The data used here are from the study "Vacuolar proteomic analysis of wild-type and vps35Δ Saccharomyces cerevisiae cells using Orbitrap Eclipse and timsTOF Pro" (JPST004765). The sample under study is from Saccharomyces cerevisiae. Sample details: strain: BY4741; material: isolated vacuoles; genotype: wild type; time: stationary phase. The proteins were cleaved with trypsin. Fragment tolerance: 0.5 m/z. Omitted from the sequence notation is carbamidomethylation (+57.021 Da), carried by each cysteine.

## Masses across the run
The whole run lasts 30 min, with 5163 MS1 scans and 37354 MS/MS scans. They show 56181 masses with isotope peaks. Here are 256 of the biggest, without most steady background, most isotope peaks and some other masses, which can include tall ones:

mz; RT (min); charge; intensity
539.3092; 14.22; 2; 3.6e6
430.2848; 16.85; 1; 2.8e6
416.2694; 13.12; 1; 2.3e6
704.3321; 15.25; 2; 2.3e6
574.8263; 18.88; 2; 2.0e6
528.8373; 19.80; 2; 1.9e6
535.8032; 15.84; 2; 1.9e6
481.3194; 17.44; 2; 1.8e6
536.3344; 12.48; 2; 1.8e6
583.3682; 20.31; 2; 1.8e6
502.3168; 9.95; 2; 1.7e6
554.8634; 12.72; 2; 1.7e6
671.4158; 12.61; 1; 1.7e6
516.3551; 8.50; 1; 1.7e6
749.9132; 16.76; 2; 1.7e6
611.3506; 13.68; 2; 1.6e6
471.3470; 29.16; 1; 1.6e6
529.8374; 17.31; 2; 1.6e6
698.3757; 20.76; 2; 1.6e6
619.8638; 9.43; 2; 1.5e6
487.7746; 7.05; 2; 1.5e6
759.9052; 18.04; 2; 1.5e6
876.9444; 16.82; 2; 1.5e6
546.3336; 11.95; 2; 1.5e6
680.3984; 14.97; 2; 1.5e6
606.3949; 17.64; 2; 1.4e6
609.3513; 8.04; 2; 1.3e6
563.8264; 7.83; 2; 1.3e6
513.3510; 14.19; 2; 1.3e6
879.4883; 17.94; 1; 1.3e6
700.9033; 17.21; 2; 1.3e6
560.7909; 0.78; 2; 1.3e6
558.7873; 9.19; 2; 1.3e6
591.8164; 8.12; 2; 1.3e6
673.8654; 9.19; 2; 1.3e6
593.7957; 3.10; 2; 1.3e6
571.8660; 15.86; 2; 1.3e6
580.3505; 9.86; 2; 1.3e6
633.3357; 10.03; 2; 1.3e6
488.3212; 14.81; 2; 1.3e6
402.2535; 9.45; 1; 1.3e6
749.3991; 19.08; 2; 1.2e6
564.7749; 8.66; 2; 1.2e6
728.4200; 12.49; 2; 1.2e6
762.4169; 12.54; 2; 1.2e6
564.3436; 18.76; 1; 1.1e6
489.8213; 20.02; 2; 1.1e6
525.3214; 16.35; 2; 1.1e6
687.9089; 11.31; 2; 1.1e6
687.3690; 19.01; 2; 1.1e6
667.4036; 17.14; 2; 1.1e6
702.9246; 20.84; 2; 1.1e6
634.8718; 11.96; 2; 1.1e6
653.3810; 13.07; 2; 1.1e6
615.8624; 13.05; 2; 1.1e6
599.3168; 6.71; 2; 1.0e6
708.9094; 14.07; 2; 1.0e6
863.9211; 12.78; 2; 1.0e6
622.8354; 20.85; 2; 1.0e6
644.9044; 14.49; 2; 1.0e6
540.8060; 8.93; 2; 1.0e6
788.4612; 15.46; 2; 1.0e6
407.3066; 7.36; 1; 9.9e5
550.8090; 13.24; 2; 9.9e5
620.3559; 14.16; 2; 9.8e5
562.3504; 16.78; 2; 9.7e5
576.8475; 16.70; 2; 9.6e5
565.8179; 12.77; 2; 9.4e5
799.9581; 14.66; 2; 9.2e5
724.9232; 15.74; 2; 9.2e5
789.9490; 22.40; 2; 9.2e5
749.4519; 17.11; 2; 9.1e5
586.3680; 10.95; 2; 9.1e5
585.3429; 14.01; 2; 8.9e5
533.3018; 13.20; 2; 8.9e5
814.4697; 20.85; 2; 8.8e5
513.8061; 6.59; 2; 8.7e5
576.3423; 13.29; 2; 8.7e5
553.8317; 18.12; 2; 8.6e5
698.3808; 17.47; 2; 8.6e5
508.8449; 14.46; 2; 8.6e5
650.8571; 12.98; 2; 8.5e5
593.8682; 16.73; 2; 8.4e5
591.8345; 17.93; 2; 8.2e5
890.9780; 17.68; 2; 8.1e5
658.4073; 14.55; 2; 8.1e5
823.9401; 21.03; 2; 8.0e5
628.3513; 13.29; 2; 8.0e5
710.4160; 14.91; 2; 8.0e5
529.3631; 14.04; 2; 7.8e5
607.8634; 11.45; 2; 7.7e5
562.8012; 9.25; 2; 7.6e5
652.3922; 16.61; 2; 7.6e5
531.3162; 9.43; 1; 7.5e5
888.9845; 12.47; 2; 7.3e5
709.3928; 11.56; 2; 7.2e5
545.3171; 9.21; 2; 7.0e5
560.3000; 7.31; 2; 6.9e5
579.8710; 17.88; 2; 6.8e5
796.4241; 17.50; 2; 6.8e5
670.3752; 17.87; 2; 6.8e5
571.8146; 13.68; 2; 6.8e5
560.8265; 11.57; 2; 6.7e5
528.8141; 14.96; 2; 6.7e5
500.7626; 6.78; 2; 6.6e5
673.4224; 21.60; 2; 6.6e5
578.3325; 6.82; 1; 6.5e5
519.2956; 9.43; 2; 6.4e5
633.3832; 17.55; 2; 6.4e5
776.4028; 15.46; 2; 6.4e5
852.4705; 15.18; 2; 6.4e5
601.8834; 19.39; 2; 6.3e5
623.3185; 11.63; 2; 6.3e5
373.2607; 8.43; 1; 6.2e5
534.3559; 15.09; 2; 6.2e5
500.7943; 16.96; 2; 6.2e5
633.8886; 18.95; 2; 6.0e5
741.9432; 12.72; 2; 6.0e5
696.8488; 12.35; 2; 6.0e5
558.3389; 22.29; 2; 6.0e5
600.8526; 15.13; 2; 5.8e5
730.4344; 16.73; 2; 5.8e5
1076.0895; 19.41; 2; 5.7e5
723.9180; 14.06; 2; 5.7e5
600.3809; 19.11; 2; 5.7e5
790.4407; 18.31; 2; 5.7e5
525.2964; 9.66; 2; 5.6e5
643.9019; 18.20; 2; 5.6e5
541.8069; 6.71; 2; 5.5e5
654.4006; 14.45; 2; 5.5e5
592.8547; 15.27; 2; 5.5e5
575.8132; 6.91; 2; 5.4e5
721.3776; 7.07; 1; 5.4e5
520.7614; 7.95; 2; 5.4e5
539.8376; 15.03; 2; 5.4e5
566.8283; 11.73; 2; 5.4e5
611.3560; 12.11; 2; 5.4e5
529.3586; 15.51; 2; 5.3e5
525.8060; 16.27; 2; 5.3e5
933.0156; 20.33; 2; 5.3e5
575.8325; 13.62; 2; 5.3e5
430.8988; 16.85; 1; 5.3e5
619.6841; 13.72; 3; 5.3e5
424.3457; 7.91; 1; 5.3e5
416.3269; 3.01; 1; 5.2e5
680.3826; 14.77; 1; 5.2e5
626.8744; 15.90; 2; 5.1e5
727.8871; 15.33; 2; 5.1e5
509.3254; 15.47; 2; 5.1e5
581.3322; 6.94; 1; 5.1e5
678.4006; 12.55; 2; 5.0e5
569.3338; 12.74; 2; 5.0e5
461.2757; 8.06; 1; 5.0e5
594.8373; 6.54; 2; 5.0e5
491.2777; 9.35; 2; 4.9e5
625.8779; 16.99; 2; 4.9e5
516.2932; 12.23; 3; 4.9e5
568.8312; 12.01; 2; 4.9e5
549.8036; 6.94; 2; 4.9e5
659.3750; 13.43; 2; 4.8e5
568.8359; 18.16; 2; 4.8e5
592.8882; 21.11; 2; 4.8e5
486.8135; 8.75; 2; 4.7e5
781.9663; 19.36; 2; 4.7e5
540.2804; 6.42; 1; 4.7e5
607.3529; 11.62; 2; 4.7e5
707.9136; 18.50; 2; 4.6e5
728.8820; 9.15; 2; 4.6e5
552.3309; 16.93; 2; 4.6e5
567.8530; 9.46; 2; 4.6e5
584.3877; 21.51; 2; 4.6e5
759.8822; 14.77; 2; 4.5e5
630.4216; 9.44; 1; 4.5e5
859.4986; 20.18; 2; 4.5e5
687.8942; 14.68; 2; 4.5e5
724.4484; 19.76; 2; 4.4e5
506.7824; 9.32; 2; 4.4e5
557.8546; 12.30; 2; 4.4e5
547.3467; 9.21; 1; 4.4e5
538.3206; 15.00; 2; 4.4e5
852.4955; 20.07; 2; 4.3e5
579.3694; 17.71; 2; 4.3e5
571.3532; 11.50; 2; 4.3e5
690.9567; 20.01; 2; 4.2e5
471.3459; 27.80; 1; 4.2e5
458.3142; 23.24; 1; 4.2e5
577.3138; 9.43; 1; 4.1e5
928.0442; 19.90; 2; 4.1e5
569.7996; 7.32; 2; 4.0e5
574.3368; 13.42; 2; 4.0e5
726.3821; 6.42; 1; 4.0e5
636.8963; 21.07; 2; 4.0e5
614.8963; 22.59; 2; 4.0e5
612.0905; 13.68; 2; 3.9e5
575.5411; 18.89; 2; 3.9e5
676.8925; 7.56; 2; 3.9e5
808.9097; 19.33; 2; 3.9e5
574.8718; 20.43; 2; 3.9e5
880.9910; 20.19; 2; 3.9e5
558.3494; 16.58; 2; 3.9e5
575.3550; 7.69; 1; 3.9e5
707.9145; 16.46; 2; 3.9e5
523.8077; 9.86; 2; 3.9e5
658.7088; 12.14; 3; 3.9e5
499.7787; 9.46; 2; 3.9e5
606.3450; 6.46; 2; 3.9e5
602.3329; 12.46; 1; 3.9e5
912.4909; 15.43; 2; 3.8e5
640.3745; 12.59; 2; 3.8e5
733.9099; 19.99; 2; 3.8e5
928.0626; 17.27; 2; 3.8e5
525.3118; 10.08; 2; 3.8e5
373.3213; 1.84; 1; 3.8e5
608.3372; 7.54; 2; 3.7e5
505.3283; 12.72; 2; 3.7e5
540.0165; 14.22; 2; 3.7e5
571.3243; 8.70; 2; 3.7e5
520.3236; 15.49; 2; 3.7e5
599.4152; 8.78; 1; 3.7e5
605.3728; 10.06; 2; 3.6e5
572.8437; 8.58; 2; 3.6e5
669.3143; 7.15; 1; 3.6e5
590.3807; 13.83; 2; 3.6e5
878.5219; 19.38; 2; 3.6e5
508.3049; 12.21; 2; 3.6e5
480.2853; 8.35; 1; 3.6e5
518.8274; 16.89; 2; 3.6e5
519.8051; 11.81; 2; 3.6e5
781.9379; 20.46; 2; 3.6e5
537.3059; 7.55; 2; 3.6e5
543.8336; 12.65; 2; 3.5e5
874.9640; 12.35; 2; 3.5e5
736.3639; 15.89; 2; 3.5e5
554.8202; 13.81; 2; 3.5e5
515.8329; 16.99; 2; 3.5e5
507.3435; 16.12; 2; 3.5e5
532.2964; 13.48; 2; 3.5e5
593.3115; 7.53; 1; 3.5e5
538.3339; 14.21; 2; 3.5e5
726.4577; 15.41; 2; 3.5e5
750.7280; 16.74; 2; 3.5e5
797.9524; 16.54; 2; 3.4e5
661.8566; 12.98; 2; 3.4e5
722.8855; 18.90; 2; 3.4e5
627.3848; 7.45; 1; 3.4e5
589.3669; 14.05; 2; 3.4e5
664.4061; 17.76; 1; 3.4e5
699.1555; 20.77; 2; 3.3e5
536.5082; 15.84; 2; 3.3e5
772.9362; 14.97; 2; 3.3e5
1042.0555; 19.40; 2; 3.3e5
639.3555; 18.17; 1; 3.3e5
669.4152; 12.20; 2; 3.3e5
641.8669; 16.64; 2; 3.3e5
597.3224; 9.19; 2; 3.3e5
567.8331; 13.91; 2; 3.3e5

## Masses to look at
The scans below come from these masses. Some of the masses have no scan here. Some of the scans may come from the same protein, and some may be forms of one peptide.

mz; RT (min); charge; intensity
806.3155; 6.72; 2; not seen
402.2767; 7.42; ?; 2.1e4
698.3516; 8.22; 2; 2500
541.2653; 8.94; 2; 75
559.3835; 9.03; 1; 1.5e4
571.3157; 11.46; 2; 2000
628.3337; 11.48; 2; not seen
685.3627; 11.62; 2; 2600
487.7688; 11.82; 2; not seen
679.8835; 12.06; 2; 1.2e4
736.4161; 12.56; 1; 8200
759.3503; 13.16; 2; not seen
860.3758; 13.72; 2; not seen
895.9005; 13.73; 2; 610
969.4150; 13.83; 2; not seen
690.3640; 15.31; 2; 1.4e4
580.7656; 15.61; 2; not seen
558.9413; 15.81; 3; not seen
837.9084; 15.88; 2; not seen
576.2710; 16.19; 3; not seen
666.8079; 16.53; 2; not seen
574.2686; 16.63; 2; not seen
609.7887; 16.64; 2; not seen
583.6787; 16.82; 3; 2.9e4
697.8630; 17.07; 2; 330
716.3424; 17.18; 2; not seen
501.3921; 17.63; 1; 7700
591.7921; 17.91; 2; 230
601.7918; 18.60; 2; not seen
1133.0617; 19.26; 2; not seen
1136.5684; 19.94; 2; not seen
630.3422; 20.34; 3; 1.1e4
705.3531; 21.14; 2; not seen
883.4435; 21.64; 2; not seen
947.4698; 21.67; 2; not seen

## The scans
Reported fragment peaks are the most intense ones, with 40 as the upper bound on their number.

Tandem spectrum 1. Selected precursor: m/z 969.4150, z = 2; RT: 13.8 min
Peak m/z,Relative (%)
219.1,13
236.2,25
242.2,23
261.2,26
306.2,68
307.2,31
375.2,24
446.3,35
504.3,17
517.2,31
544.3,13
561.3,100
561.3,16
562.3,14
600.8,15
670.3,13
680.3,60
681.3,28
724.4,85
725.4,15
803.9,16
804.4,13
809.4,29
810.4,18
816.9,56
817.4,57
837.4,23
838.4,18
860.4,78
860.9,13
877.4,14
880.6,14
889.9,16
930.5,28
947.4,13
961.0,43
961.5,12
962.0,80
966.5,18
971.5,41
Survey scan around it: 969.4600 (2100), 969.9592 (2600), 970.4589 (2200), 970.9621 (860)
Peaks accounted for:
mz,ion
219.1,b2
261.2,y2
306.2,b3
375.2,y3
446.3,y4
517.2,b5
544.3,y5-17
561.3,y5
680.3,b6
681.3,b6 M+1
724.4,y6
725.4,y6 M+1
809.4,b7
810.4,b7 M+1
816.9,y13(2+)
837.4,y7
860.4,y14(2+)
966.5,y8
First choice: M[Oxidation]ASPNYEYEIYDANNK
Confidence: 0.99
Competing matches: none found
From: Aminopeptidase Y (APE3, P37302)

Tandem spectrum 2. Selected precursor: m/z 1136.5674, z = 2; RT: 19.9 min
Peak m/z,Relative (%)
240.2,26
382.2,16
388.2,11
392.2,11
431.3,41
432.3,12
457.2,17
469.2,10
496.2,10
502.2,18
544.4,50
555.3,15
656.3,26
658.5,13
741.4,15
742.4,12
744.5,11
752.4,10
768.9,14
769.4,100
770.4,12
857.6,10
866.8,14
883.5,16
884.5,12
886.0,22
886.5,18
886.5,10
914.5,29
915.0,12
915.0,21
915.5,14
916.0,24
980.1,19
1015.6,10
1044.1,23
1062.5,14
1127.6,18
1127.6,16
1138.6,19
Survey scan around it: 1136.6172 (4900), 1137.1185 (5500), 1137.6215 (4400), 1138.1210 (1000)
Peaks accounted for:
mz,ion
431.3,y4
432.3,y4 M+1
502.2,b5
544.4,y5
656.3,b7
741.4,a8
744.5,y7
752.4,y15(2+) or b8-17
769.4,b8
770.4,b8 M+1
857.6,y8
883.5,b9
886.0,y18(2+)
914.5,y19(2+)
1015.6,y10
1127.6,precursor-18(2+)
First choice: SVEEGPGINDDGSGTISLLNVAK
Confidence: 0.90
Competing matches: none found
From: Aminopeptidase Y (APE3, P37302)

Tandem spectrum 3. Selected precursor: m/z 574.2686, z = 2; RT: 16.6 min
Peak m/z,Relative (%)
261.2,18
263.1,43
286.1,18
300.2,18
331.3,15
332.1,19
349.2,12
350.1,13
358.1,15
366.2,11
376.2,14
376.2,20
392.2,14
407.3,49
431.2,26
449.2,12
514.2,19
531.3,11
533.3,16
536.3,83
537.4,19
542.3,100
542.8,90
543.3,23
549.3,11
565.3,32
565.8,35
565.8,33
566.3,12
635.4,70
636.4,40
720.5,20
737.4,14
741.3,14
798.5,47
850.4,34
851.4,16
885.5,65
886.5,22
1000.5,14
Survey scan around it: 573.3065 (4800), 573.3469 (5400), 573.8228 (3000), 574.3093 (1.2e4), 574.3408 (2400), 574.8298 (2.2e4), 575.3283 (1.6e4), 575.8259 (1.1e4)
Peaks accounted for:
mz,ion
263.1,b2
332.1,b3-18
350.1,b3
407.3,y3
536.3,y4
537.4,y4 M+1
565.3,precursor-18(2+)
635.4,y5
741.3,b6
798.5,y6
885.5,y7
886.5,y7 M+1
1000.5,y8
First choice: M[Oxidation]DSYVEFIK
Confidence: 0.99
Competing matches: none found
From: Aminopeptidase Y (APE3, P37302)

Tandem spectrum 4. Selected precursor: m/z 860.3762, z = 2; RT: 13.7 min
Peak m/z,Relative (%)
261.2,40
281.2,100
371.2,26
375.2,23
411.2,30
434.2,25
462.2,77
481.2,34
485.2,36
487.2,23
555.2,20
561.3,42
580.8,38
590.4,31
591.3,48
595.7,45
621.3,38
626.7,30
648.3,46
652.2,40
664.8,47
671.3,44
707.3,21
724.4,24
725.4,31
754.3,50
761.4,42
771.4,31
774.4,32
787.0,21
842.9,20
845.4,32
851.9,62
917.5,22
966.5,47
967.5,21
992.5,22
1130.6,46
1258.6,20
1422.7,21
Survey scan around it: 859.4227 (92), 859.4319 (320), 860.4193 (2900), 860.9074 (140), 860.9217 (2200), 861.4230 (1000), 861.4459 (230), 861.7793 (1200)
Relative to scan 1, this peptide measures about 218.08 Da lighter. Shared peaks include that scan's y2, y3, y5, y6 and y8. Shifted by that mass: that scan's b6 to 462.2 (b4 here), b7 to 591.3 (b5 here).
Peaks accounted for:
mz,ion
261.2,y2
281.2,b3-18
375.2,y3
434.2,a4
462.2,b4
561.3,y5
591.3,b5
707.3,y6-17
724.4,y6
754.3,b6
966.5,y8
967.5,y8 M+1
1258.6,y10
First choice: SPNYEYEIYDANNK
Confidence: 0.99
Competing matches: none found
From: Aminopeptidase Y (APE3, P37302)

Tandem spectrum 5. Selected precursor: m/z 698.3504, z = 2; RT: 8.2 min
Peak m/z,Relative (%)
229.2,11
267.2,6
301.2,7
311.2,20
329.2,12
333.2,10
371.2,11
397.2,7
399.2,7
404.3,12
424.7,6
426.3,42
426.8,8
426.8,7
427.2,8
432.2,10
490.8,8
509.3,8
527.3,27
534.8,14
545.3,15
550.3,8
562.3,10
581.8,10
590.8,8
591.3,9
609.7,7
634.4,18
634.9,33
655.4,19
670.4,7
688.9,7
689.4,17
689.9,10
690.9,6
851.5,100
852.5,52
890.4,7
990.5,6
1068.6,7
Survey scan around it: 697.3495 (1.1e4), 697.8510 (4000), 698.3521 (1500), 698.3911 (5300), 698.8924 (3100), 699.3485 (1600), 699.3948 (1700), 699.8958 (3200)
Peaks accounted for:
mz,ion
229.2,y2-17
301.2,a4
311.2,b4-18
329.2,b4
333.2,y3
399.2,b5-17
404.3,y4
426.3,y8(2+)
490.8,y9(2+)
527.3,b6-18
545.3,b6
581.8,y11-18(2+)
590.8,y11(2+)
634.4,y12(2+)
655.4,y6
689.4,precursor-18(2+)
851.5,y8
852.5,y8 M+1
First choice: GASLSEPVNHASAR
Confidence: 0.99
Competing matches: none found
From: Protein transport protein SEC24 (SEC24, P40482)

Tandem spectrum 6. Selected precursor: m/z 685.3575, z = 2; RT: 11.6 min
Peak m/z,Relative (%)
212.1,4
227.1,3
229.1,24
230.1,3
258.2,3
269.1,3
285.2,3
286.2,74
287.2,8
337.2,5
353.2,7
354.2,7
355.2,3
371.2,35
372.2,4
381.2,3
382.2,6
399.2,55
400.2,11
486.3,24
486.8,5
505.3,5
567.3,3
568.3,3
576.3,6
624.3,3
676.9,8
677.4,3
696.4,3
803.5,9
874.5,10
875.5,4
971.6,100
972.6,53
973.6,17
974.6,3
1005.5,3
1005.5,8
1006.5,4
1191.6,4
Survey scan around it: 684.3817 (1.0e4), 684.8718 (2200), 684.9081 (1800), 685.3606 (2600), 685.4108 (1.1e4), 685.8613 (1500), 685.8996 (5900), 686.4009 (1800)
Peaks accounted for:
mz,ion
212.1,b2-17
229.1,b2
269.1,b3-17
286.2,b3
371.2,a4
381.2,b4-18
382.2,b4-17
399.2,b4
400.2,b4 M+1
486.3,y11(2+)
505.3,y5
567.3,b6
576.3,y6
624.3,b7
803.5,y9
874.5,y10
875.5,y10 M+1
971.6,y11
972.6,y11 M+1
1005.5,b12-18
First choice: NNGIPAGGIATGAEK
Confidence: 0.99
Competing matches: none found
From: Aminopeptidase Y (APE3, P37302)

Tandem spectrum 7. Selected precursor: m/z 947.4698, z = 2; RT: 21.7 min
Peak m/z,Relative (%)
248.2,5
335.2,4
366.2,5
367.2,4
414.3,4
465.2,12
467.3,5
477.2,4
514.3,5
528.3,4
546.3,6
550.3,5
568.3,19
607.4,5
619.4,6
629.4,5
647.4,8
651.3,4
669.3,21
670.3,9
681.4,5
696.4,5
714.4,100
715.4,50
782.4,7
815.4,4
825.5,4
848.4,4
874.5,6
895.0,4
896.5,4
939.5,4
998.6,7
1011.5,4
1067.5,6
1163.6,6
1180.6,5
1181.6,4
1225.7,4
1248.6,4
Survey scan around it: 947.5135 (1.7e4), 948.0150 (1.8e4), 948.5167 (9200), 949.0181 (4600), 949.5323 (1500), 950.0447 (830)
Peaks accounted for:
mz,ion
248.2,y3
366.2,b3
414.3,y5-18
465.2,b4
528.3,y7-18
546.3,y7
651.3,b6-18
669.3,b6
670.3,b6 M+1
696.4,y9-18
714.4,y9
715.4,y9 M+1
782.4,b7
896.5,b8
998.6,y12
1067.5,b10
1163.6,b11-17
1180.6,b11
1181.6,b11 M+1
1225.7,y14
First choice: SDYVGFINNGIPAGGIATGA
Confidence: 0.90
Competing matches: none found
From: Aminopeptidase Y (APE3, P37302)

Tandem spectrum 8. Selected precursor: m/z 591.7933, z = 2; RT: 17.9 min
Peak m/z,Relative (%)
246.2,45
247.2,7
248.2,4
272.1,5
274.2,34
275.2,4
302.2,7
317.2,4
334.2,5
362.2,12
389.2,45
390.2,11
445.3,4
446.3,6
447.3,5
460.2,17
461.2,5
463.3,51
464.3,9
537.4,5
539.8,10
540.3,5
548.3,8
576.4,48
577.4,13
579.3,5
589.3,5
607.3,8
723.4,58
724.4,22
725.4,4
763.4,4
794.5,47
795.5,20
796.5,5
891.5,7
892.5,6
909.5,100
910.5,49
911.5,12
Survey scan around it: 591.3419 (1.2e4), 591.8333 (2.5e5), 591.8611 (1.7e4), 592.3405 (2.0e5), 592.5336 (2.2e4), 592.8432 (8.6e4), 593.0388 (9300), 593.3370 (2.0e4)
Peaks accounted for:
mz,ion
246.2,a2
248.2,y2
274.2,b2
362.2,y3
389.2,b3
390.2,b3 M+1
445.3,y4-18
460.2,b4
461.2,b4 M+1
463.3,y4
464.3,y4 M+1
548.3,y9(2+)
576.4,y5
577.4,y5 M+1
579.3,a5
589.3,b5-18
607.3,b5
723.4,y6
724.4,y6 M+1
794.5,y7
795.5,y7 M+1
891.5,y8-18
909.5,y8
910.5,y8 M+1
First choice: SWDAFITNTK
Confidence: 0.99
Competing matches: none found
From: Aminopeptidase Y (APE3, P37302)

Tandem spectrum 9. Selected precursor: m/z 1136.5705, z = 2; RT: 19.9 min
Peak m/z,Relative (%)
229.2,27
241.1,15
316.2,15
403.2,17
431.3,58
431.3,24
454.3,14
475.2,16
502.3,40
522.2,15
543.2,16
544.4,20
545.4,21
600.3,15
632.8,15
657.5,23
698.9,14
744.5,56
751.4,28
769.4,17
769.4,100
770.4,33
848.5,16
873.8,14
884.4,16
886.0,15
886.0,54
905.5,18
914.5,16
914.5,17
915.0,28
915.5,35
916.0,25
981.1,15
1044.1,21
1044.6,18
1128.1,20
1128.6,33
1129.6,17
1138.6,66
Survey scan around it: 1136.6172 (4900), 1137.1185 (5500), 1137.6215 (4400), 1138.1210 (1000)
The same precursor as scan 2 and at about the same time. The peaks in common include that scan's b5, b8, y4, y5, y7, y18(2+) and y19(2+).
Peaks accounted for:
mz,ion
316.2,b3
431.3,y4
502.3,b5
544.4,y5
657.5,y6
744.5,y7
751.4,b8-18
769.4,b8
770.4,b8 M+1
886.0,y18(2+)
905.5,y19-18(2+)
914.5,y19(2+)
First choice: SVEEGPGINDDGSGTISLLNVAK
Confidence: 0.90
Competing matches: none found
From: Aminopeptidase Y (APE3, P37302)

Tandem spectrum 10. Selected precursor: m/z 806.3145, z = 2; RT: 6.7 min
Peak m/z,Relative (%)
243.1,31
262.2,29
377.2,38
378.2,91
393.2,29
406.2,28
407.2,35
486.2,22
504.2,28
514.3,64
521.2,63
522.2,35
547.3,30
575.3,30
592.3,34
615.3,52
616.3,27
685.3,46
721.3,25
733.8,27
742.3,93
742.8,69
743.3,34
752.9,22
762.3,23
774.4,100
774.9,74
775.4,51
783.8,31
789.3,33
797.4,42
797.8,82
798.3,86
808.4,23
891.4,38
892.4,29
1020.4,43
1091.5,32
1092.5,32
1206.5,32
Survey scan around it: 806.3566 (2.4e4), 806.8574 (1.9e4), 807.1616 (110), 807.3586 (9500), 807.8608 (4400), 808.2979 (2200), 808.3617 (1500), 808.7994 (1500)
Peaks accounted for:
mz,ion
243.1,b3
262.2,y2
377.2,y3
378.2,a4
406.2,b4
504.2,b5-17
514.3,y4
521.2,b5
575.3,b6-17
592.3,b6
615.3,y5
616.3,y5 M+1
685.3,y11(2+)
721.3,b7
742.3,y12(2+)
762.3,y6
797.4,precursor-18(2+)
891.4,y7
1020.4,y8
1091.5,y9
1206.5,y10
First choice: GANYDAEEM[Oxidation]THDDK
Confidence: 0.99
Competing matches: none found
From: High-affinity hexose transporter HXT7 (HXT7, P39004)

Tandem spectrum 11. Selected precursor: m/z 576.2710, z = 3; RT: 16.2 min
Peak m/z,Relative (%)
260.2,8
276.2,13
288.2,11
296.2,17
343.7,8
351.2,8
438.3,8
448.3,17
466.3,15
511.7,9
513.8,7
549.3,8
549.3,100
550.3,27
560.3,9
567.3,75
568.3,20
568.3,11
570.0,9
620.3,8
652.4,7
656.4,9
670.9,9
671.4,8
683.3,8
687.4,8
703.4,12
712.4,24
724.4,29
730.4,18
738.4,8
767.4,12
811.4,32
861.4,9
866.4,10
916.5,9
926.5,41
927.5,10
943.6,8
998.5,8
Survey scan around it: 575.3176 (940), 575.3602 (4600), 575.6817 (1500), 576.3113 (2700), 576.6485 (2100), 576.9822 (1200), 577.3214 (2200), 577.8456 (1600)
Peaks accounted for:
mz,ion
296.2,b3
438.3,a5
448.3,y4
466.3,b5
549.3,b6-18
550.3,b6-18 M+1
560.3,y5-17
567.3,b6
568.3,b6 M+1
712.4,b7-18
724.4,y6
730.4,b7
811.4,y7
916.5,b9
926.5,y8
927.5,y8 M+1
First choice: AHSVATYADSFEGFPK
Confidence: 0.99
Competing matches: none found
From: Aminopeptidase Y (APE3, P37302)

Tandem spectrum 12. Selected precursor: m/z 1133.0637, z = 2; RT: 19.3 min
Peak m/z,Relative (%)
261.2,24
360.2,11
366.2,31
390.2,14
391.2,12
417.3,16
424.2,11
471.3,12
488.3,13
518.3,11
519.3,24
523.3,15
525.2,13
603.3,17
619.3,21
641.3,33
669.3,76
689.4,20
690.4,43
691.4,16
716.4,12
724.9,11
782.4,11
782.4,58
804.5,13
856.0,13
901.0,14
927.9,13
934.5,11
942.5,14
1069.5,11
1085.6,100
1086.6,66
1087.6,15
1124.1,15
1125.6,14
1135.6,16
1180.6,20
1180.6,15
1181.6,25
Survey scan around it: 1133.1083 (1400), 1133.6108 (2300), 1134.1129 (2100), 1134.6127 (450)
Against scan 7, this peptide measures about 371.19 Da heavier. Recurring here: that scan's b3, b6, b7 and b11. Shifted by that mass: scan 7's y3 to 619.3 (y6 here), y9 to 1085.6 (y12 here).
Peaks accounted for:
mz,ion
261.2,y2
366.2,b3
390.2,y3
518.3,y5
619.3,y6
641.3,a6
669.3,b6
690.4,y7
691.4,y7 M+1
782.4,b7
901.0,y19(2+)
1085.6,y12
1086.6,y12 M+1
1124.1,precursor-18(2+)
1180.6,b11
1181.6,y13-17
First choice: SDYVGFINNGIPAGGIATGAEKN
Confidence: 0.90
Competing matches: none found
From: Aminopeptidase Y (APE3, P37302)

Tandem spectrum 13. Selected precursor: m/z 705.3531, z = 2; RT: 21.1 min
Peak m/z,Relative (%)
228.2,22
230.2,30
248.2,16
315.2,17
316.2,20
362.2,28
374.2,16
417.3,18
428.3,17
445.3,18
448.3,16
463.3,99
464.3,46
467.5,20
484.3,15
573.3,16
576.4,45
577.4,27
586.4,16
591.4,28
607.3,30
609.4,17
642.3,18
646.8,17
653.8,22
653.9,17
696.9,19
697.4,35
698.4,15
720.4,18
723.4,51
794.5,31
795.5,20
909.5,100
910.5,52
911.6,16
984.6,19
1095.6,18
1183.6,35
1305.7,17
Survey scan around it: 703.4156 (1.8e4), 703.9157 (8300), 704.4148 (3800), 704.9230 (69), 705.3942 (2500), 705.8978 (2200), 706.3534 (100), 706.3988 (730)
Relative to scan 8, the neutral mass is about 227.12 Da heavier. The peaks in common include scan 8's y2, y3, y4, y5, y6, y7 and y8.
Peaks accounted for:
mz,ion
228.2,b2
230.2,y2-18
248.2,y2
315.2,b3
362.2,y3
445.3,y4-18
463.3,y4
484.3,b4-17
576.4,y5
723.4,y6
794.5,y7
795.5,y7 M+1
909.5,y8
910.5,y8 M+1
1095.6,y9
First choice: NLSWDAFITNTK
Confidence: 0.99
Competing matches: none found
From: Aminopeptidase Y (APE3, P37302)

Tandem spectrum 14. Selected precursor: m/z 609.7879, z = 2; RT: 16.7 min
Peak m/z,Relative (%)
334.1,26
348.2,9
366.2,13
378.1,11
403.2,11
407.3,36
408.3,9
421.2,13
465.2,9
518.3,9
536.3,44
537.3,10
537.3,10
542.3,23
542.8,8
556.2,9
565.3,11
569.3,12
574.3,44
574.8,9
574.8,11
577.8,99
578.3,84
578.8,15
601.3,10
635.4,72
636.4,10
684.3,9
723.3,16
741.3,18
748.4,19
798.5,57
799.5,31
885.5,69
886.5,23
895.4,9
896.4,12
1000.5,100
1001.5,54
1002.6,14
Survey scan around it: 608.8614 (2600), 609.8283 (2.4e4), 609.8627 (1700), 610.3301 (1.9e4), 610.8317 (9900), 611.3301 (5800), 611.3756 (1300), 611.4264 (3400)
Against scan 3, this peptide measures about 71.04 Da heavier. The peaks in common include that scan's y3, y4, y5, y6, y7 and y8. Shifted by that mass: that scan's b2 to 334.1 (b3 here), b3 to 421.2 (b4 here).
Peaks accounted for:
mz,ion
334.1,b3
403.2,b4-18
407.3,y3
408.3,y3 M+1
421.2,b4
518.3,y4-18
536.3,y4
537.3,y4 M+1
556.2,a5
574.3,y9(2+)
635.4,y5
636.4,y5 M+1
798.5,y6
799.5,y6 M+1
885.5,y7
886.5,y7 M+1
1000.5,y8
1001.5,y8 M+1
First choice: AM[Oxidation]DSYVEFIK
Confidence: 0.99
Competing matches: none found
From: Aminopeptidase Y (APE3, P37302)

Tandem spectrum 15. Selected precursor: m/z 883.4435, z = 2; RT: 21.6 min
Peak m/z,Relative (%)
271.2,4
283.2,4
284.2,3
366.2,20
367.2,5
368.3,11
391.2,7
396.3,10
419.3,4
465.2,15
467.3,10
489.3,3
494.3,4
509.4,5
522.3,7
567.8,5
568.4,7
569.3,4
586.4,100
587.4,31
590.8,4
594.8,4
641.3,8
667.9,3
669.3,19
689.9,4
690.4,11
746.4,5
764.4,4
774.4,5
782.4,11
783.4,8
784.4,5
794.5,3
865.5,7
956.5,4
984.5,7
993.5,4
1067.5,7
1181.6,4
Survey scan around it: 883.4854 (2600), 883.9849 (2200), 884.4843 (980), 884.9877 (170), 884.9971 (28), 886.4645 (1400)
Compared with scan 7, the neutral mass is about 128.05 Da lighter. Shared peaks include that scan's b3, b4, b6, b7 and b10. Shifted by that mass: scan 7's y9 to 586.4 (y7 here).
Peaks accounted for:
mz,ion
366.2,b3
367.2,b3 M+1
465.2,b4
489.3,y6
494.3,a5
522.3,b5
568.4,y7-18
586.4,y7
587.4,y7 M+1
641.3,a6
669.3,b6
764.4,b7-18
782.4,b7
984.5,y11
993.5,b9-17
1067.5,b10
First choice: SDYVGFINNGIPAGGIAT
Confidence: 0.90
Competing matches: none found
From: Aminopeptidase Y (APE3, P37302)

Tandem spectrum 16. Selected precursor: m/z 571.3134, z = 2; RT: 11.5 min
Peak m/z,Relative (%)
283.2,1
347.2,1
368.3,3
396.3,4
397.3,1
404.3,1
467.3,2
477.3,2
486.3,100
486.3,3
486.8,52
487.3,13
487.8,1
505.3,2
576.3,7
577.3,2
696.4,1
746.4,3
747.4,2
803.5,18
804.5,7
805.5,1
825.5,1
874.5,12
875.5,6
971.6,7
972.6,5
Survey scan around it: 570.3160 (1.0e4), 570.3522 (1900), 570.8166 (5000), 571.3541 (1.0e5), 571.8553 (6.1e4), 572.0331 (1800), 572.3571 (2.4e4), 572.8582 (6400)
Relative to scan 6, this peptide measures about 228.09 Da lighter. Shared peaks include scan 6's y5, y6, y9, y10, y11 and y11(2+). Moved by the same mass: scan 6's b7 to 396.3 (b5 here).
Peaks accounted for:
mz,ion
347.2,y3
368.3,a5
396.3,b5
397.3,b5 M+1
404.3,y4
486.3,y11(2+)
505.3,y5
576.3,y6
577.3,y6 M+1
746.4,y8
803.5,y9
804.5,y9 M+1
874.5,y10
875.5,y10 M+1
971.6,y11
972.6,y11 M+1
First choice: GIPAGGIATGAEK
Confidence: 0.99
Competing matches: none found
From: Aminopeptidase Y (APE3, P37302)

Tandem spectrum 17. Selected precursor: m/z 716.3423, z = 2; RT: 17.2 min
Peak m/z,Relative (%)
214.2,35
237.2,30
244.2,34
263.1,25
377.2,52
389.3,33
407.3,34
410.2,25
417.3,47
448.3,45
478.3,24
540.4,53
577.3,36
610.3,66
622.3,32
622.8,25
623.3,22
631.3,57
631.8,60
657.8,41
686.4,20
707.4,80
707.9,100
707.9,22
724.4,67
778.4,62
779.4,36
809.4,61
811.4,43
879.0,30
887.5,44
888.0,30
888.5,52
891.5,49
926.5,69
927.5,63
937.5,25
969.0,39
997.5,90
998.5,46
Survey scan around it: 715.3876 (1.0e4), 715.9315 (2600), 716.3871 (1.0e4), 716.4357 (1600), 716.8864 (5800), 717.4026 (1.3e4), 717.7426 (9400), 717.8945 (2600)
Compared with scan 11, this peptide measures about 295.12 Da lighter. The peaks in common include that scan's y4, y6, y7 and y8.
Peaks accounted for:
mz,ion
244.2,y2 or a3
407.3,a4
417.3,b4-18
448.3,y4
478.3,a5
577.3,y5
631.3,y11(2+)
707.4,precursor-18(2+)
724.4,y6
811.4,y7
926.5,y8
997.5,y9
998.5,y9 M+1
First choice: VATYADSFEGFPK
Confidence: 0.99
Competing matches: none found
From: Aminopeptidase Y (APE3, P37302)

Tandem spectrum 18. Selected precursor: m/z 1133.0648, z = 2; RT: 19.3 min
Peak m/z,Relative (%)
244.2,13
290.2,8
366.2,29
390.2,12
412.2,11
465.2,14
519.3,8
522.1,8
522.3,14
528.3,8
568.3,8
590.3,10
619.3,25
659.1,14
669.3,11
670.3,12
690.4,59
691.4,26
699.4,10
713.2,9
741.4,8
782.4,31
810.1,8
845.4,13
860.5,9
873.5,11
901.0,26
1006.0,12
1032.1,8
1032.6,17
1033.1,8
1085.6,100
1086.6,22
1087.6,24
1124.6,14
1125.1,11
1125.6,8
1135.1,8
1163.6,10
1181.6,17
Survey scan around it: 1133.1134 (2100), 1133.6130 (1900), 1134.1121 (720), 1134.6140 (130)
Same precursor as scan 12 and at about the same time. Recurring here: that scan's b3, b6, b7, y3, y6, y7, y12 and y19(2+).
Peaks accounted for:
mz,ion
244.2,y2-17
366.2,b3
390.2,y3
465.2,b4
522.3,b5
619.3,y6
669.3,b6
690.4,y7
691.4,y7 M+1
782.4,b7
860.5,y9
901.0,y19(2+)
1032.1,y21(2+)
1085.6,y12
1086.6,y12 M+1
1163.6,b11-17
1181.6,y13-17
First choice: SDYVGFINNGIPAGGIATGAEKN
Confidence: 0.99
Competing matches: none found
From: Aminopeptidase Y (APE3, P37302)

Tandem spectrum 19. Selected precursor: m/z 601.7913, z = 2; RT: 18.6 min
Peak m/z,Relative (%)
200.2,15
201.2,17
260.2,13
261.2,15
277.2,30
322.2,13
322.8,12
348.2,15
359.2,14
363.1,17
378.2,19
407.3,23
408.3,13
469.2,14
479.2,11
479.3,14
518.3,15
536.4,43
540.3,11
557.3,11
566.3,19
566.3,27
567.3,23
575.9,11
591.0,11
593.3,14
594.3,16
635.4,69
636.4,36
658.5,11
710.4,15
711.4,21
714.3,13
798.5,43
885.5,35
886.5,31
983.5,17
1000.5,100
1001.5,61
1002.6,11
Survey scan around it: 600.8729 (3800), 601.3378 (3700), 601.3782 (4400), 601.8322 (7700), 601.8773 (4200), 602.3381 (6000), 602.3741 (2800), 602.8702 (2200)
Compared with scan 14, this peptide measures about 15.99 Da lighter. Shared peaks include that scan's y3, y4, y5, y6, y7 and y8. Shifted by that mass, divided by the ion's charge: scan 14's y9(2+) to 566.3.
Peaks accounted for:
mz,ion
260.2,y2
407.3,y3
518.3,y4-18
536.4,y4
540.3,a5
566.3,y9(2+)
635.4,y5
636.4,y5 M+1
798.5,y6
885.5,y7
983.5,y8-17
1000.5,y8
1001.5,y8 M+1
First choice: AMDSYVEFIK
Confidence: 0.99
Competing matches: none found
From: Aminopeptidase Y (APE3, P37302)

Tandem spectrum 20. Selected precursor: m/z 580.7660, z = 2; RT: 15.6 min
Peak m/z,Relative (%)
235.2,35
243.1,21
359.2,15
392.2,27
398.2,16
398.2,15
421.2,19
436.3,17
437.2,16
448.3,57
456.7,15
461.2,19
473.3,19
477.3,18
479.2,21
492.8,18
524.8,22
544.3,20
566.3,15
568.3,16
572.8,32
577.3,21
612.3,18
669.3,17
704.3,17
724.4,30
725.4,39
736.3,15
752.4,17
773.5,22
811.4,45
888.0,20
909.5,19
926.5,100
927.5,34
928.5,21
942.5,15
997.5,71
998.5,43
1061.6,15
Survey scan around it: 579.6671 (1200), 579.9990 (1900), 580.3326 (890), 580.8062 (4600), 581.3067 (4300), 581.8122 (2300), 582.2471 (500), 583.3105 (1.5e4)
Compared with scan 17, this peptide measures about 271.15 Da lighter. Recurring here: scan 17's y4, y5, y6, y7, y8 and y9.
Peaks accounted for:
mz,ion
235.2,b2
437.2,b4
448.3,y4
566.3,b5-18
577.3,y5
724.4,y6
752.4,b7-18
811.4,y7
909.5,y8-17
926.5,y8
927.5,y8 M+1
997.5,y9
998.5,y9 M+1
First choice: YADSFEGFPK
Confidence: 0.99
Competing matches: none found
From: Aminopeptidase Y (APE3, P37302)

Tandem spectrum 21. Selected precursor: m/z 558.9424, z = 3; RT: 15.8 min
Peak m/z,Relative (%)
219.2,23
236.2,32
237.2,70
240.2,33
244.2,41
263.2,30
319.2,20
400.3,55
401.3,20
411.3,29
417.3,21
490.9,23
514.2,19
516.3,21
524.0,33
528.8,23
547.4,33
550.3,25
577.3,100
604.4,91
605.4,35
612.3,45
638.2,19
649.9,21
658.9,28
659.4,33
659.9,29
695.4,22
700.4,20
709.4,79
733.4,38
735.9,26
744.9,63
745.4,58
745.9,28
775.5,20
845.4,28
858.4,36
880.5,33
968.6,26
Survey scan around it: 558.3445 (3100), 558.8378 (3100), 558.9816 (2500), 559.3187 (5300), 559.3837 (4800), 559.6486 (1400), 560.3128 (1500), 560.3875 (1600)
Peaks accounted for:
mz,ion
240.2,b3-18
400.3,y3
401.3,y3 M+1
547.4,y4
577.3,y10(2+)
604.4,y5
605.4,y5 M+1
638.2,b12(2+)
649.9,y11-18(2+)
658.9,y11(2+)
700.4,y12-18(2+)
709.4,y12(2+)
733.4,y6
735.9,y13-18(2+)
744.9,y13(2+)
880.5,y7
First choice: SVATYADSFEGFPKR
Confidence: 0.99
Competing matches: none found
From: Aminopeptidase Y (APE3, P37302)

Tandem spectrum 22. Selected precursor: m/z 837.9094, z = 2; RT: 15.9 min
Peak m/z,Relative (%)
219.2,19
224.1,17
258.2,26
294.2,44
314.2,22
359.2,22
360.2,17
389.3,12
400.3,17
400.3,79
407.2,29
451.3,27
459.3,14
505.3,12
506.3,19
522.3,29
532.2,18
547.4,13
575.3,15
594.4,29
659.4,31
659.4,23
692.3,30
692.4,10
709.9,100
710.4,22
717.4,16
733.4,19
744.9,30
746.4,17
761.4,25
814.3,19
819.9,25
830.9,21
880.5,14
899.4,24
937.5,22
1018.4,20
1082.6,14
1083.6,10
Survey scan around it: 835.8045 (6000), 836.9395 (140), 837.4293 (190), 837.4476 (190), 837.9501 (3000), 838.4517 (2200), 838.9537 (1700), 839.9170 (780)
The same neutral mass as scan 21, in a different charge state and at about the same time. The peaks in common include that scan's y3, y4, y6, y7 and y13(2+).
Peaks accounted for:
mz,ion
258.2,b3
359.2,b4
400.3,y3
522.3,b5
547.4,y4
575.3,b6-18
733.4,y6
744.9,y13(2+)
880.5,y7
1082.6,y9
1083.6,y9 M+1
First choice: SVATYADSFEGFPKR
Confidence: 0.99
Competing matches: none found
From: Aminopeptidase Y (APE3, P37302)

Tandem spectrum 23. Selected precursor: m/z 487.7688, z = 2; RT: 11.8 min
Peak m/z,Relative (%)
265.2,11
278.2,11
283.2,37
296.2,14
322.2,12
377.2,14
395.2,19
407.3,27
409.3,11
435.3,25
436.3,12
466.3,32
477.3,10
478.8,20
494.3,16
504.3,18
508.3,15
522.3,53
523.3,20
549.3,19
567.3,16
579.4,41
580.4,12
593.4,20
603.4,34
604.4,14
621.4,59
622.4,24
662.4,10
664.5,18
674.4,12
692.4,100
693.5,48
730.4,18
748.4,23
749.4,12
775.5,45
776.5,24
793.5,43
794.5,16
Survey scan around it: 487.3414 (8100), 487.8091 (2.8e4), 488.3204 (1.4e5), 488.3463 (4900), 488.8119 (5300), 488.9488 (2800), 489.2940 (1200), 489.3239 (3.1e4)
Peaks accounted for:
mz,ion
265.2,y2-18
283.2,y2
407.3,a4
435.3,b4
478.8,precursor-18(2+)
494.3,a5
504.3,b5-18
522.3,b5
523.3,b5 M+1
593.4,a6
603.4,b6-18
604.4,b6-18 M+1
621.4,b6
622.4,b6 M+1
664.5,a7
674.4,b7-18
692.4,b7
693.5,b7 M+1
730.4,y7-18
748.4,y7
749.4,y7 M+1
775.5,b8-18
776.5,b8-18 M+1
793.5,b8
794.5,b8 M+1
First choice: LIAHSVATY
Confidence: 0.99
Competing matches: none found
From: Aminopeptidase Y (APE3, P37302)

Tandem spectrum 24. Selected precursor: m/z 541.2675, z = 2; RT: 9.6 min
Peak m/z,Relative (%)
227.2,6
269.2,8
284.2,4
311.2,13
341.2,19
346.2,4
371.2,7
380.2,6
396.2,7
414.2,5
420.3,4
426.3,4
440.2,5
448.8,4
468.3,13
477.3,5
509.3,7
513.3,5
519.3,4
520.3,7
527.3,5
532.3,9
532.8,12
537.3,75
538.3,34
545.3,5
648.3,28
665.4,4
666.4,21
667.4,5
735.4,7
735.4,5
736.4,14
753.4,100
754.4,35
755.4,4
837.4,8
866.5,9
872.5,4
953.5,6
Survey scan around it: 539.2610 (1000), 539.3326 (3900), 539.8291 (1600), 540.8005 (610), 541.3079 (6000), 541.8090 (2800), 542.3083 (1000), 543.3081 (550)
Against scan 5, this peptide measures about 314.17 Da lighter. Shared peaks include that scan's b6. Moved by the same mass, divided by the ion's charge: scan 5's y6 to 341.2 (y3 here), y8 to 537.3 (y5 here), y8(2+) to 269.2 (y5(2+) here), y12(2+) to 477.3 (y9(2+) here).
Peaks accounted for:
mz,ion
227.2,y2
269.2,y5(2+)
311.2,b4-18
341.2,y3
440.2,y4
468.3,y9-18(2+)
477.3,y9(2+)
519.3,y5-18
520.3,y5-17
527.3,b6-18
532.3,precursor-18(2+)
537.3,y5
538.3,y5 M+1
545.3,b6
648.3,y6-18
666.4,y6
667.4,y6 M+1
735.4,y7-18
736.4,y7-17
753.4,y7
754.4,y7 M+1
837.4,b9-18
866.5,y8
953.5,y9
First choice: GASLSEPVNHA
Confidence: 0.99
Competing matches: none found
From: Protein transport protein SEC24 (SEC24, P40482)

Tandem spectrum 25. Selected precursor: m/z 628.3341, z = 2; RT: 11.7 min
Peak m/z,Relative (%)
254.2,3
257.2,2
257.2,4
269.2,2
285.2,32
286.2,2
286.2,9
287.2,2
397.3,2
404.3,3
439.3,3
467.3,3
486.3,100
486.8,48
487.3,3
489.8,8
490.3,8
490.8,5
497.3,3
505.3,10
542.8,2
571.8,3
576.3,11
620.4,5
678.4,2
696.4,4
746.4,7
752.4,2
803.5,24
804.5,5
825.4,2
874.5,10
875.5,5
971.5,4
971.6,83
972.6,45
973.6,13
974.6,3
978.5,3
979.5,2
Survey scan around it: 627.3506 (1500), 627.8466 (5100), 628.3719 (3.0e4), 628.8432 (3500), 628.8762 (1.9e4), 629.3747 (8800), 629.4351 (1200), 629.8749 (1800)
Compared with scan 16, the neutral mass is about 114.04 Da heavier. Recurring here: that scan's y4, y5, y6, y8, y9, y10, y11 and y11(2+).
Peaks accounted for:
mz,ion
257.2,a3
285.2,b3
404.3,y4
486.3,y11(2+)
505.3,y5
542.8,y12(2+)
576.3,y6
746.4,y8
803.5,y9
804.5,y9 M+1
874.5,y10
875.5,y10 M+1
971.6,y11
972.6,y11 M+1
First choice: NGIPAGGIATGAEK
Confidence: 0.99
Competing matches: none found
From: Aminopeptidase Y (APE3, P37302)

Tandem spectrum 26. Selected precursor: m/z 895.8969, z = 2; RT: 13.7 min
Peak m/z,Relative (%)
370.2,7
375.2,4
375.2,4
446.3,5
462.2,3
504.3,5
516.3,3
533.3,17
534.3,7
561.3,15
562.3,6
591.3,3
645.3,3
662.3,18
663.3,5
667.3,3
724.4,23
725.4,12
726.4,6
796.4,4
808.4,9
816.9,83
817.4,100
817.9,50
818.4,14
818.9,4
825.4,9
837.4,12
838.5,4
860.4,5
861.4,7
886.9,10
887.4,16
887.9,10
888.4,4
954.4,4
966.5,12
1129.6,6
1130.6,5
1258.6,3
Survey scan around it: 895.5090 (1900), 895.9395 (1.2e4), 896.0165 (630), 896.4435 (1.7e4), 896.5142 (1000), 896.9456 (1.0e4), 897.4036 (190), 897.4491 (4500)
Compared with scan 4, this peptide measures about 71.04 Da heavier. Shared peaks include that scan's y3, y5, y6, y8 and y10. Moved by the same mass: that scan's b4 to 533.3 (b5 here), b5 to 662.3 (b6 here), b6 to 825.4 (b7 here).
Peaks accounted for:
mz,ion
370.2,b4
375.2,y3
446.3,y4
516.3,b5-17
533.3,b5
534.3,b5 M+1
561.3,y5
562.3,y5 M+1
645.3,b6-17
662.3,b6
663.3,b6 M+1
724.4,y6
725.4,y6 M+1
808.4,b7-17
816.9,y13(2+)
825.4,b7
837.4,y7
838.5,y7 M+1
860.4,y14(2+)
886.9,precursor-18(2+)
954.4,b8
966.5,y8
1129.6,y9
1130.6,y9 M+1
1258.6,y10
First choice: ASPNYEYEIYDANNK
Confidence: 0.99
Competing matches: none found
From: Aminopeptidase Y (APE3, P37302)

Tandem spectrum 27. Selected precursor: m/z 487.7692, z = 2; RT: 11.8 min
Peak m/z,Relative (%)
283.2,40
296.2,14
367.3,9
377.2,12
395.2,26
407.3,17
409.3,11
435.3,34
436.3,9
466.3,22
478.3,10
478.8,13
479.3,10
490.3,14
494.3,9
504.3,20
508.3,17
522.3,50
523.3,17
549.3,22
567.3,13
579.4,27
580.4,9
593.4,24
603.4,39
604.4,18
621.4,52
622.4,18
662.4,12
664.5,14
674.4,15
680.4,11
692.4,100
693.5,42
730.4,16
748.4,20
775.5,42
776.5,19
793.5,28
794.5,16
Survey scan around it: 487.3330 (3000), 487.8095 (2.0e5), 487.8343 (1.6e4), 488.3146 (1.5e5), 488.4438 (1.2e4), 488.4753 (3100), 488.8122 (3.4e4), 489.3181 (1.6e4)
The same precursor as scan 23 and at about the same time. Shared peaks include scan 23's b4, b5, b6, b7, b8, y2 and y7.
Peaks accounted for:
mz,ion
283.2,y2
407.3,a4
435.3,b4
436.3,b4 M+1
478.8,precursor-18(2+)
494.3,a5
504.3,b5-18
522.3,b5
523.3,b5 M+1
593.4,a6
603.4,b6-18
604.4,b6-18 M+1
621.4,b6
622.4,b6 M+1
664.5,a7
674.4,b7-18
692.4,b7
693.5,b7 M+1
730.4,y7-18
748.4,y7
775.5,b8-18
776.5,b8-18 M+1
793.5,b8
794.5,b8 M+1
First choice: LIAHSVATY
Confidence: 0.99
Competing matches: none found
From: Aminopeptidase Y (APE3, P37302)

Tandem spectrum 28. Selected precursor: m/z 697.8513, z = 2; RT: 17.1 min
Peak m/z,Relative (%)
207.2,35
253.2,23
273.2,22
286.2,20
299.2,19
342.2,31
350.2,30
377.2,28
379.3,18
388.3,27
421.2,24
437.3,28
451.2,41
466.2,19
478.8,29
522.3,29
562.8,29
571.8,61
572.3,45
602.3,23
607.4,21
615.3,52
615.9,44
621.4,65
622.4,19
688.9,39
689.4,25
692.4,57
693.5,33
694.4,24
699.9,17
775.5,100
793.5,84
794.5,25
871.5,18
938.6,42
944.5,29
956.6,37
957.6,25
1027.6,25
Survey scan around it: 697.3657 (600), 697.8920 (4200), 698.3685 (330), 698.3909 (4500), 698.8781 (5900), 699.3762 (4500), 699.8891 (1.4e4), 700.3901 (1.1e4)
Compared with scan 27, the neutral mass is about 420.16 Da heavier. Shared peaks include scan 27's b5, b6, b7 and b8.
Peaks accounted for:
mz,ion
253.2,y2
350.2,y3-18
421.2,y4-18
478.8,b9(2+)
522.3,b5
571.8,b11(2+)
602.3,y5
615.3,b12(2+)
621.4,b6
622.4,b6 M+1
688.9,precursor-18(2+)
692.4,b7
693.5,b7 M+1
775.5,b8-18
793.5,b8
794.5,b8 M+1
938.6,b9-18
956.6,b9
957.6,b9 M+1
1027.6,b10
First choice: LIAHSVATYADSF
Confidence: 0.99
Competing matches: none found
From: Aminopeptidase Y (APE3, P37302)

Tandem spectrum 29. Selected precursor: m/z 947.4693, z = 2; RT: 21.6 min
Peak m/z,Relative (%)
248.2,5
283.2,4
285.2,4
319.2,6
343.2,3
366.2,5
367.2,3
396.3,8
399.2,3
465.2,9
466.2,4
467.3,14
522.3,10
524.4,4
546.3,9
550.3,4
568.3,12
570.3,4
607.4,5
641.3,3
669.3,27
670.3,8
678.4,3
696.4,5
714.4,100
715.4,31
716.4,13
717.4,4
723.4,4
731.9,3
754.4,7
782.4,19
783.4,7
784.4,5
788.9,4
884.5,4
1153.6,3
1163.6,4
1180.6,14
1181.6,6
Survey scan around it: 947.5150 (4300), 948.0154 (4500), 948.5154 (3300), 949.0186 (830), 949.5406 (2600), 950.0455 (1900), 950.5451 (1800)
Same precursor as scan 7 and at about the same time. Shared peaks include scan 7's b3, b4, b6, b7, b11, y3, y7 and y9.
Peaks accounted for:
mz,ion
248.2,y3
319.2,y4
366.2,b3
465.2,b4
466.2,b4 M+1
522.3,b5
546.3,y7
641.3,a6
669.3,b6
670.3,b6 M+1
696.4,y9-18
714.4,y9
715.4,y9 M+1
754.4,a7
782.4,b7
783.4,b7 M+1
884.5,y11
1163.6,b11-17
1180.6,b11
1181.6,b11 M+1
First choice: SDYVGFINNGIPAGGIATGA
Confidence: 0.99
Competing matches: none found
From: Aminopeptidase Y (APE3, P37302)

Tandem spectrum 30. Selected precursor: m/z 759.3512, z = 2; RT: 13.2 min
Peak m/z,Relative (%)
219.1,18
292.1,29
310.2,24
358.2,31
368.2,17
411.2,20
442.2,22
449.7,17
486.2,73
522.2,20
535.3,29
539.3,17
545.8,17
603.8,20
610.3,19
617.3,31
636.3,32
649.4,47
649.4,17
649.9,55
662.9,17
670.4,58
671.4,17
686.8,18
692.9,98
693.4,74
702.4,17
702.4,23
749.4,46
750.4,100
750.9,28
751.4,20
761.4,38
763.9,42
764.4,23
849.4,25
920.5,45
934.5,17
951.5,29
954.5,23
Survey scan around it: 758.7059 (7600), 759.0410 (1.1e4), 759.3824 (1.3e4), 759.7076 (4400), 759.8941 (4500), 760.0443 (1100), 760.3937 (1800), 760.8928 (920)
Peaks accounted for:
mz,ion
292.1,b3-18
310.2,b3
358.2,y3
411.2,y4-18
486.2,y5
522.2,b5
636.3,b6
649.4,b13(2+)
670.4,y7
671.4,y7 M+1
692.9,b14(2+)
749.4,b7
750.4,precursor-18(2+)
First choice: HGDPDNIVALGAHSD
Confidence: 0.99
Competing matches: none found
From: Aminopeptidase Y (APE3, P37302)

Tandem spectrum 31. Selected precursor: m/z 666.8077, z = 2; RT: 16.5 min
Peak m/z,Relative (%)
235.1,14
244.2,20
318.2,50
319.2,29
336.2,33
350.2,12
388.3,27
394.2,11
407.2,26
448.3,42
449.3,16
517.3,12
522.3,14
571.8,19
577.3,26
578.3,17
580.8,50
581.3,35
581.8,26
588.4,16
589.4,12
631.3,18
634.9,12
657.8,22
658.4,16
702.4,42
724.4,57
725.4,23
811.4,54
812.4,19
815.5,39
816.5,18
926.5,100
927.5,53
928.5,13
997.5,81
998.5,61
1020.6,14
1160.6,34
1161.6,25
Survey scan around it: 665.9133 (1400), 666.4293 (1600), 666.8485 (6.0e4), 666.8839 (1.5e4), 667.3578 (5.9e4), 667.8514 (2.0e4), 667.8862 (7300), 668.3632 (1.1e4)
Against scan 17, this peptide measures about 99.07 Da lighter. Shared peaks include scan 17's y4, y5, y6, y7, y8, y9 and y11(2+).
Peaks accounted for:
mz,ion
244.2,y2
318.2,b3-18
336.2,b3
407.2,b4
448.3,y4
449.3,y4 M+1
522.3,b5
571.8,y10-18(2+)
577.3,y5
580.8,y10(2+)
631.3,y11(2+)
657.8,precursor-18(2+)
724.4,y6
725.4,y6 M+1
811.4,y7
812.4,y7 M+1
926.5,y8
927.5,y8 M+1
997.5,y9
998.5,y9 M+1
1160.6,y10
1161.6,y10 M+1
First choice: ATYADSFEGFPK
Confidence: 0.99
Competing matches: none found
From: Aminopeptidase Y (APE3, P37302)

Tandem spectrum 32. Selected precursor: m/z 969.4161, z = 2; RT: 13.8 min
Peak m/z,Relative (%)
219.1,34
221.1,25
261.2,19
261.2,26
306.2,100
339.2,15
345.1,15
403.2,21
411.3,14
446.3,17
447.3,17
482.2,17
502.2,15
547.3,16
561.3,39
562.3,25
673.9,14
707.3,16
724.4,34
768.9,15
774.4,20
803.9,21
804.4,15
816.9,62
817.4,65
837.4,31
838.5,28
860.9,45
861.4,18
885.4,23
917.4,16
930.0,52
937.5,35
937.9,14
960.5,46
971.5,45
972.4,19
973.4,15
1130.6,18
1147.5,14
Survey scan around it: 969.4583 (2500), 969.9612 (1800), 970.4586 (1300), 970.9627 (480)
The same precursor as scan 1 and at about the same time. The peaks in common include that scan's b2, b3, y2, y4, y5, y6, y7 and y13(2+).
Peaks accounted for:
mz,ion
219.1,b2
261.2,y2
306.2,b3
403.2,b4
446.3,y4
561.3,y5
707.3,y6-17
724.4,y6
816.9,y13(2+)
837.4,y7
960.5,precursor-18(2+)
First choice: M[Oxidation]ASPNYEYEIYDANNK
Confidence: 0.99
Competing matches: none found
From: Aminopeptidase Y (APE3, P37302)

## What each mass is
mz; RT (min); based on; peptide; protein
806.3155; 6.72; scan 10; GANYDAEEM[Oxidation]THDDK; HXT7
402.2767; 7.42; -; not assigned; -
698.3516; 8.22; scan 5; GASLSEPVNHASAR; SEC24
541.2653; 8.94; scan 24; GASLSEPVNHA; SEC24
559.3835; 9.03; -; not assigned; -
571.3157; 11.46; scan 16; GIPAGGIATGAEK; APE3
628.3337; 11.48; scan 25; NGIPAGGIATGAEK; APE3
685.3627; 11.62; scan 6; NNGIPAGGIATGAEK; APE3
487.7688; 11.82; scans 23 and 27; LIAHSVATY; APE3
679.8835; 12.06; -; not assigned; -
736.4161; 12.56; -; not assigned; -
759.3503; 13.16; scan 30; HGDPDNIVALGAHSD; APE3
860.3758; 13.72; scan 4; SPNYEYEIYDANNK; APE3
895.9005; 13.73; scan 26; ASPNYEYEIYDANNK; APE3
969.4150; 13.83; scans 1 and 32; M[Oxidation]ASPNYEYEIYDANNK; APE3
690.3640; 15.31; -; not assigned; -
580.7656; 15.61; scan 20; YADSFEGFPK; APE3
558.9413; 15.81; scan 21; SVATYADSFEGFPKR; APE3
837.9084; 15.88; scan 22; SVATYADSFEGFPKR; APE3
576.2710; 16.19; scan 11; AHSVATYADSFEGFPK; APE3
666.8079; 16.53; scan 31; ATYADSFEGFPK; APE3
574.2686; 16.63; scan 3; M[Oxidation]DSYVEFIK; APE3
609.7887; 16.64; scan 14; AM[Oxidation]DSYVEFIK; APE3
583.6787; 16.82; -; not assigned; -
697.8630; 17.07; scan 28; LIAHSVATYADSF; APE3
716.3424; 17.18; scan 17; VATYADSFEGFPK; APE3
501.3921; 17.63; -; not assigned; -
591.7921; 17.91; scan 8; SWDAFITNTK; APE3
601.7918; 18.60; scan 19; AMDSYVEFIK; APE3
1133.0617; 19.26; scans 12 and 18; SDYVGFINNGIPAGGIATGAEKN; APE3
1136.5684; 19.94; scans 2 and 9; SVEEGPGINDDGSGTISLLNVAK; APE3
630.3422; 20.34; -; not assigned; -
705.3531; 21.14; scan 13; NLSWDAFITNTK; APE3
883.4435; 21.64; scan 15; SDYVGFINNGIPAGGIAT; APE3
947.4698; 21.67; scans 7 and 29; SDYVGFINNGIPAGGIATGA; APE3

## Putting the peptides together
- Scans 1, 2, 3, 4, 6, 7, 8, 9, 11, 12, 13, 14, 15, 16, 17, 18, 19, 20, 21, 22, 23, 25, 26, 27, 28, 29, 30, 31 and 32: 22 peptides of Aminopeptidase Y (APE3, P37302). These scans cover residues 283-292, 302-339, 389-404, 437-459 and 480-510 of its 537 residues.
- Scans 5 and 24: 2 peptides of Protein transport protein SEC24 (SEC24, P40482). These scans cover residues 876-889 of its 926 residues.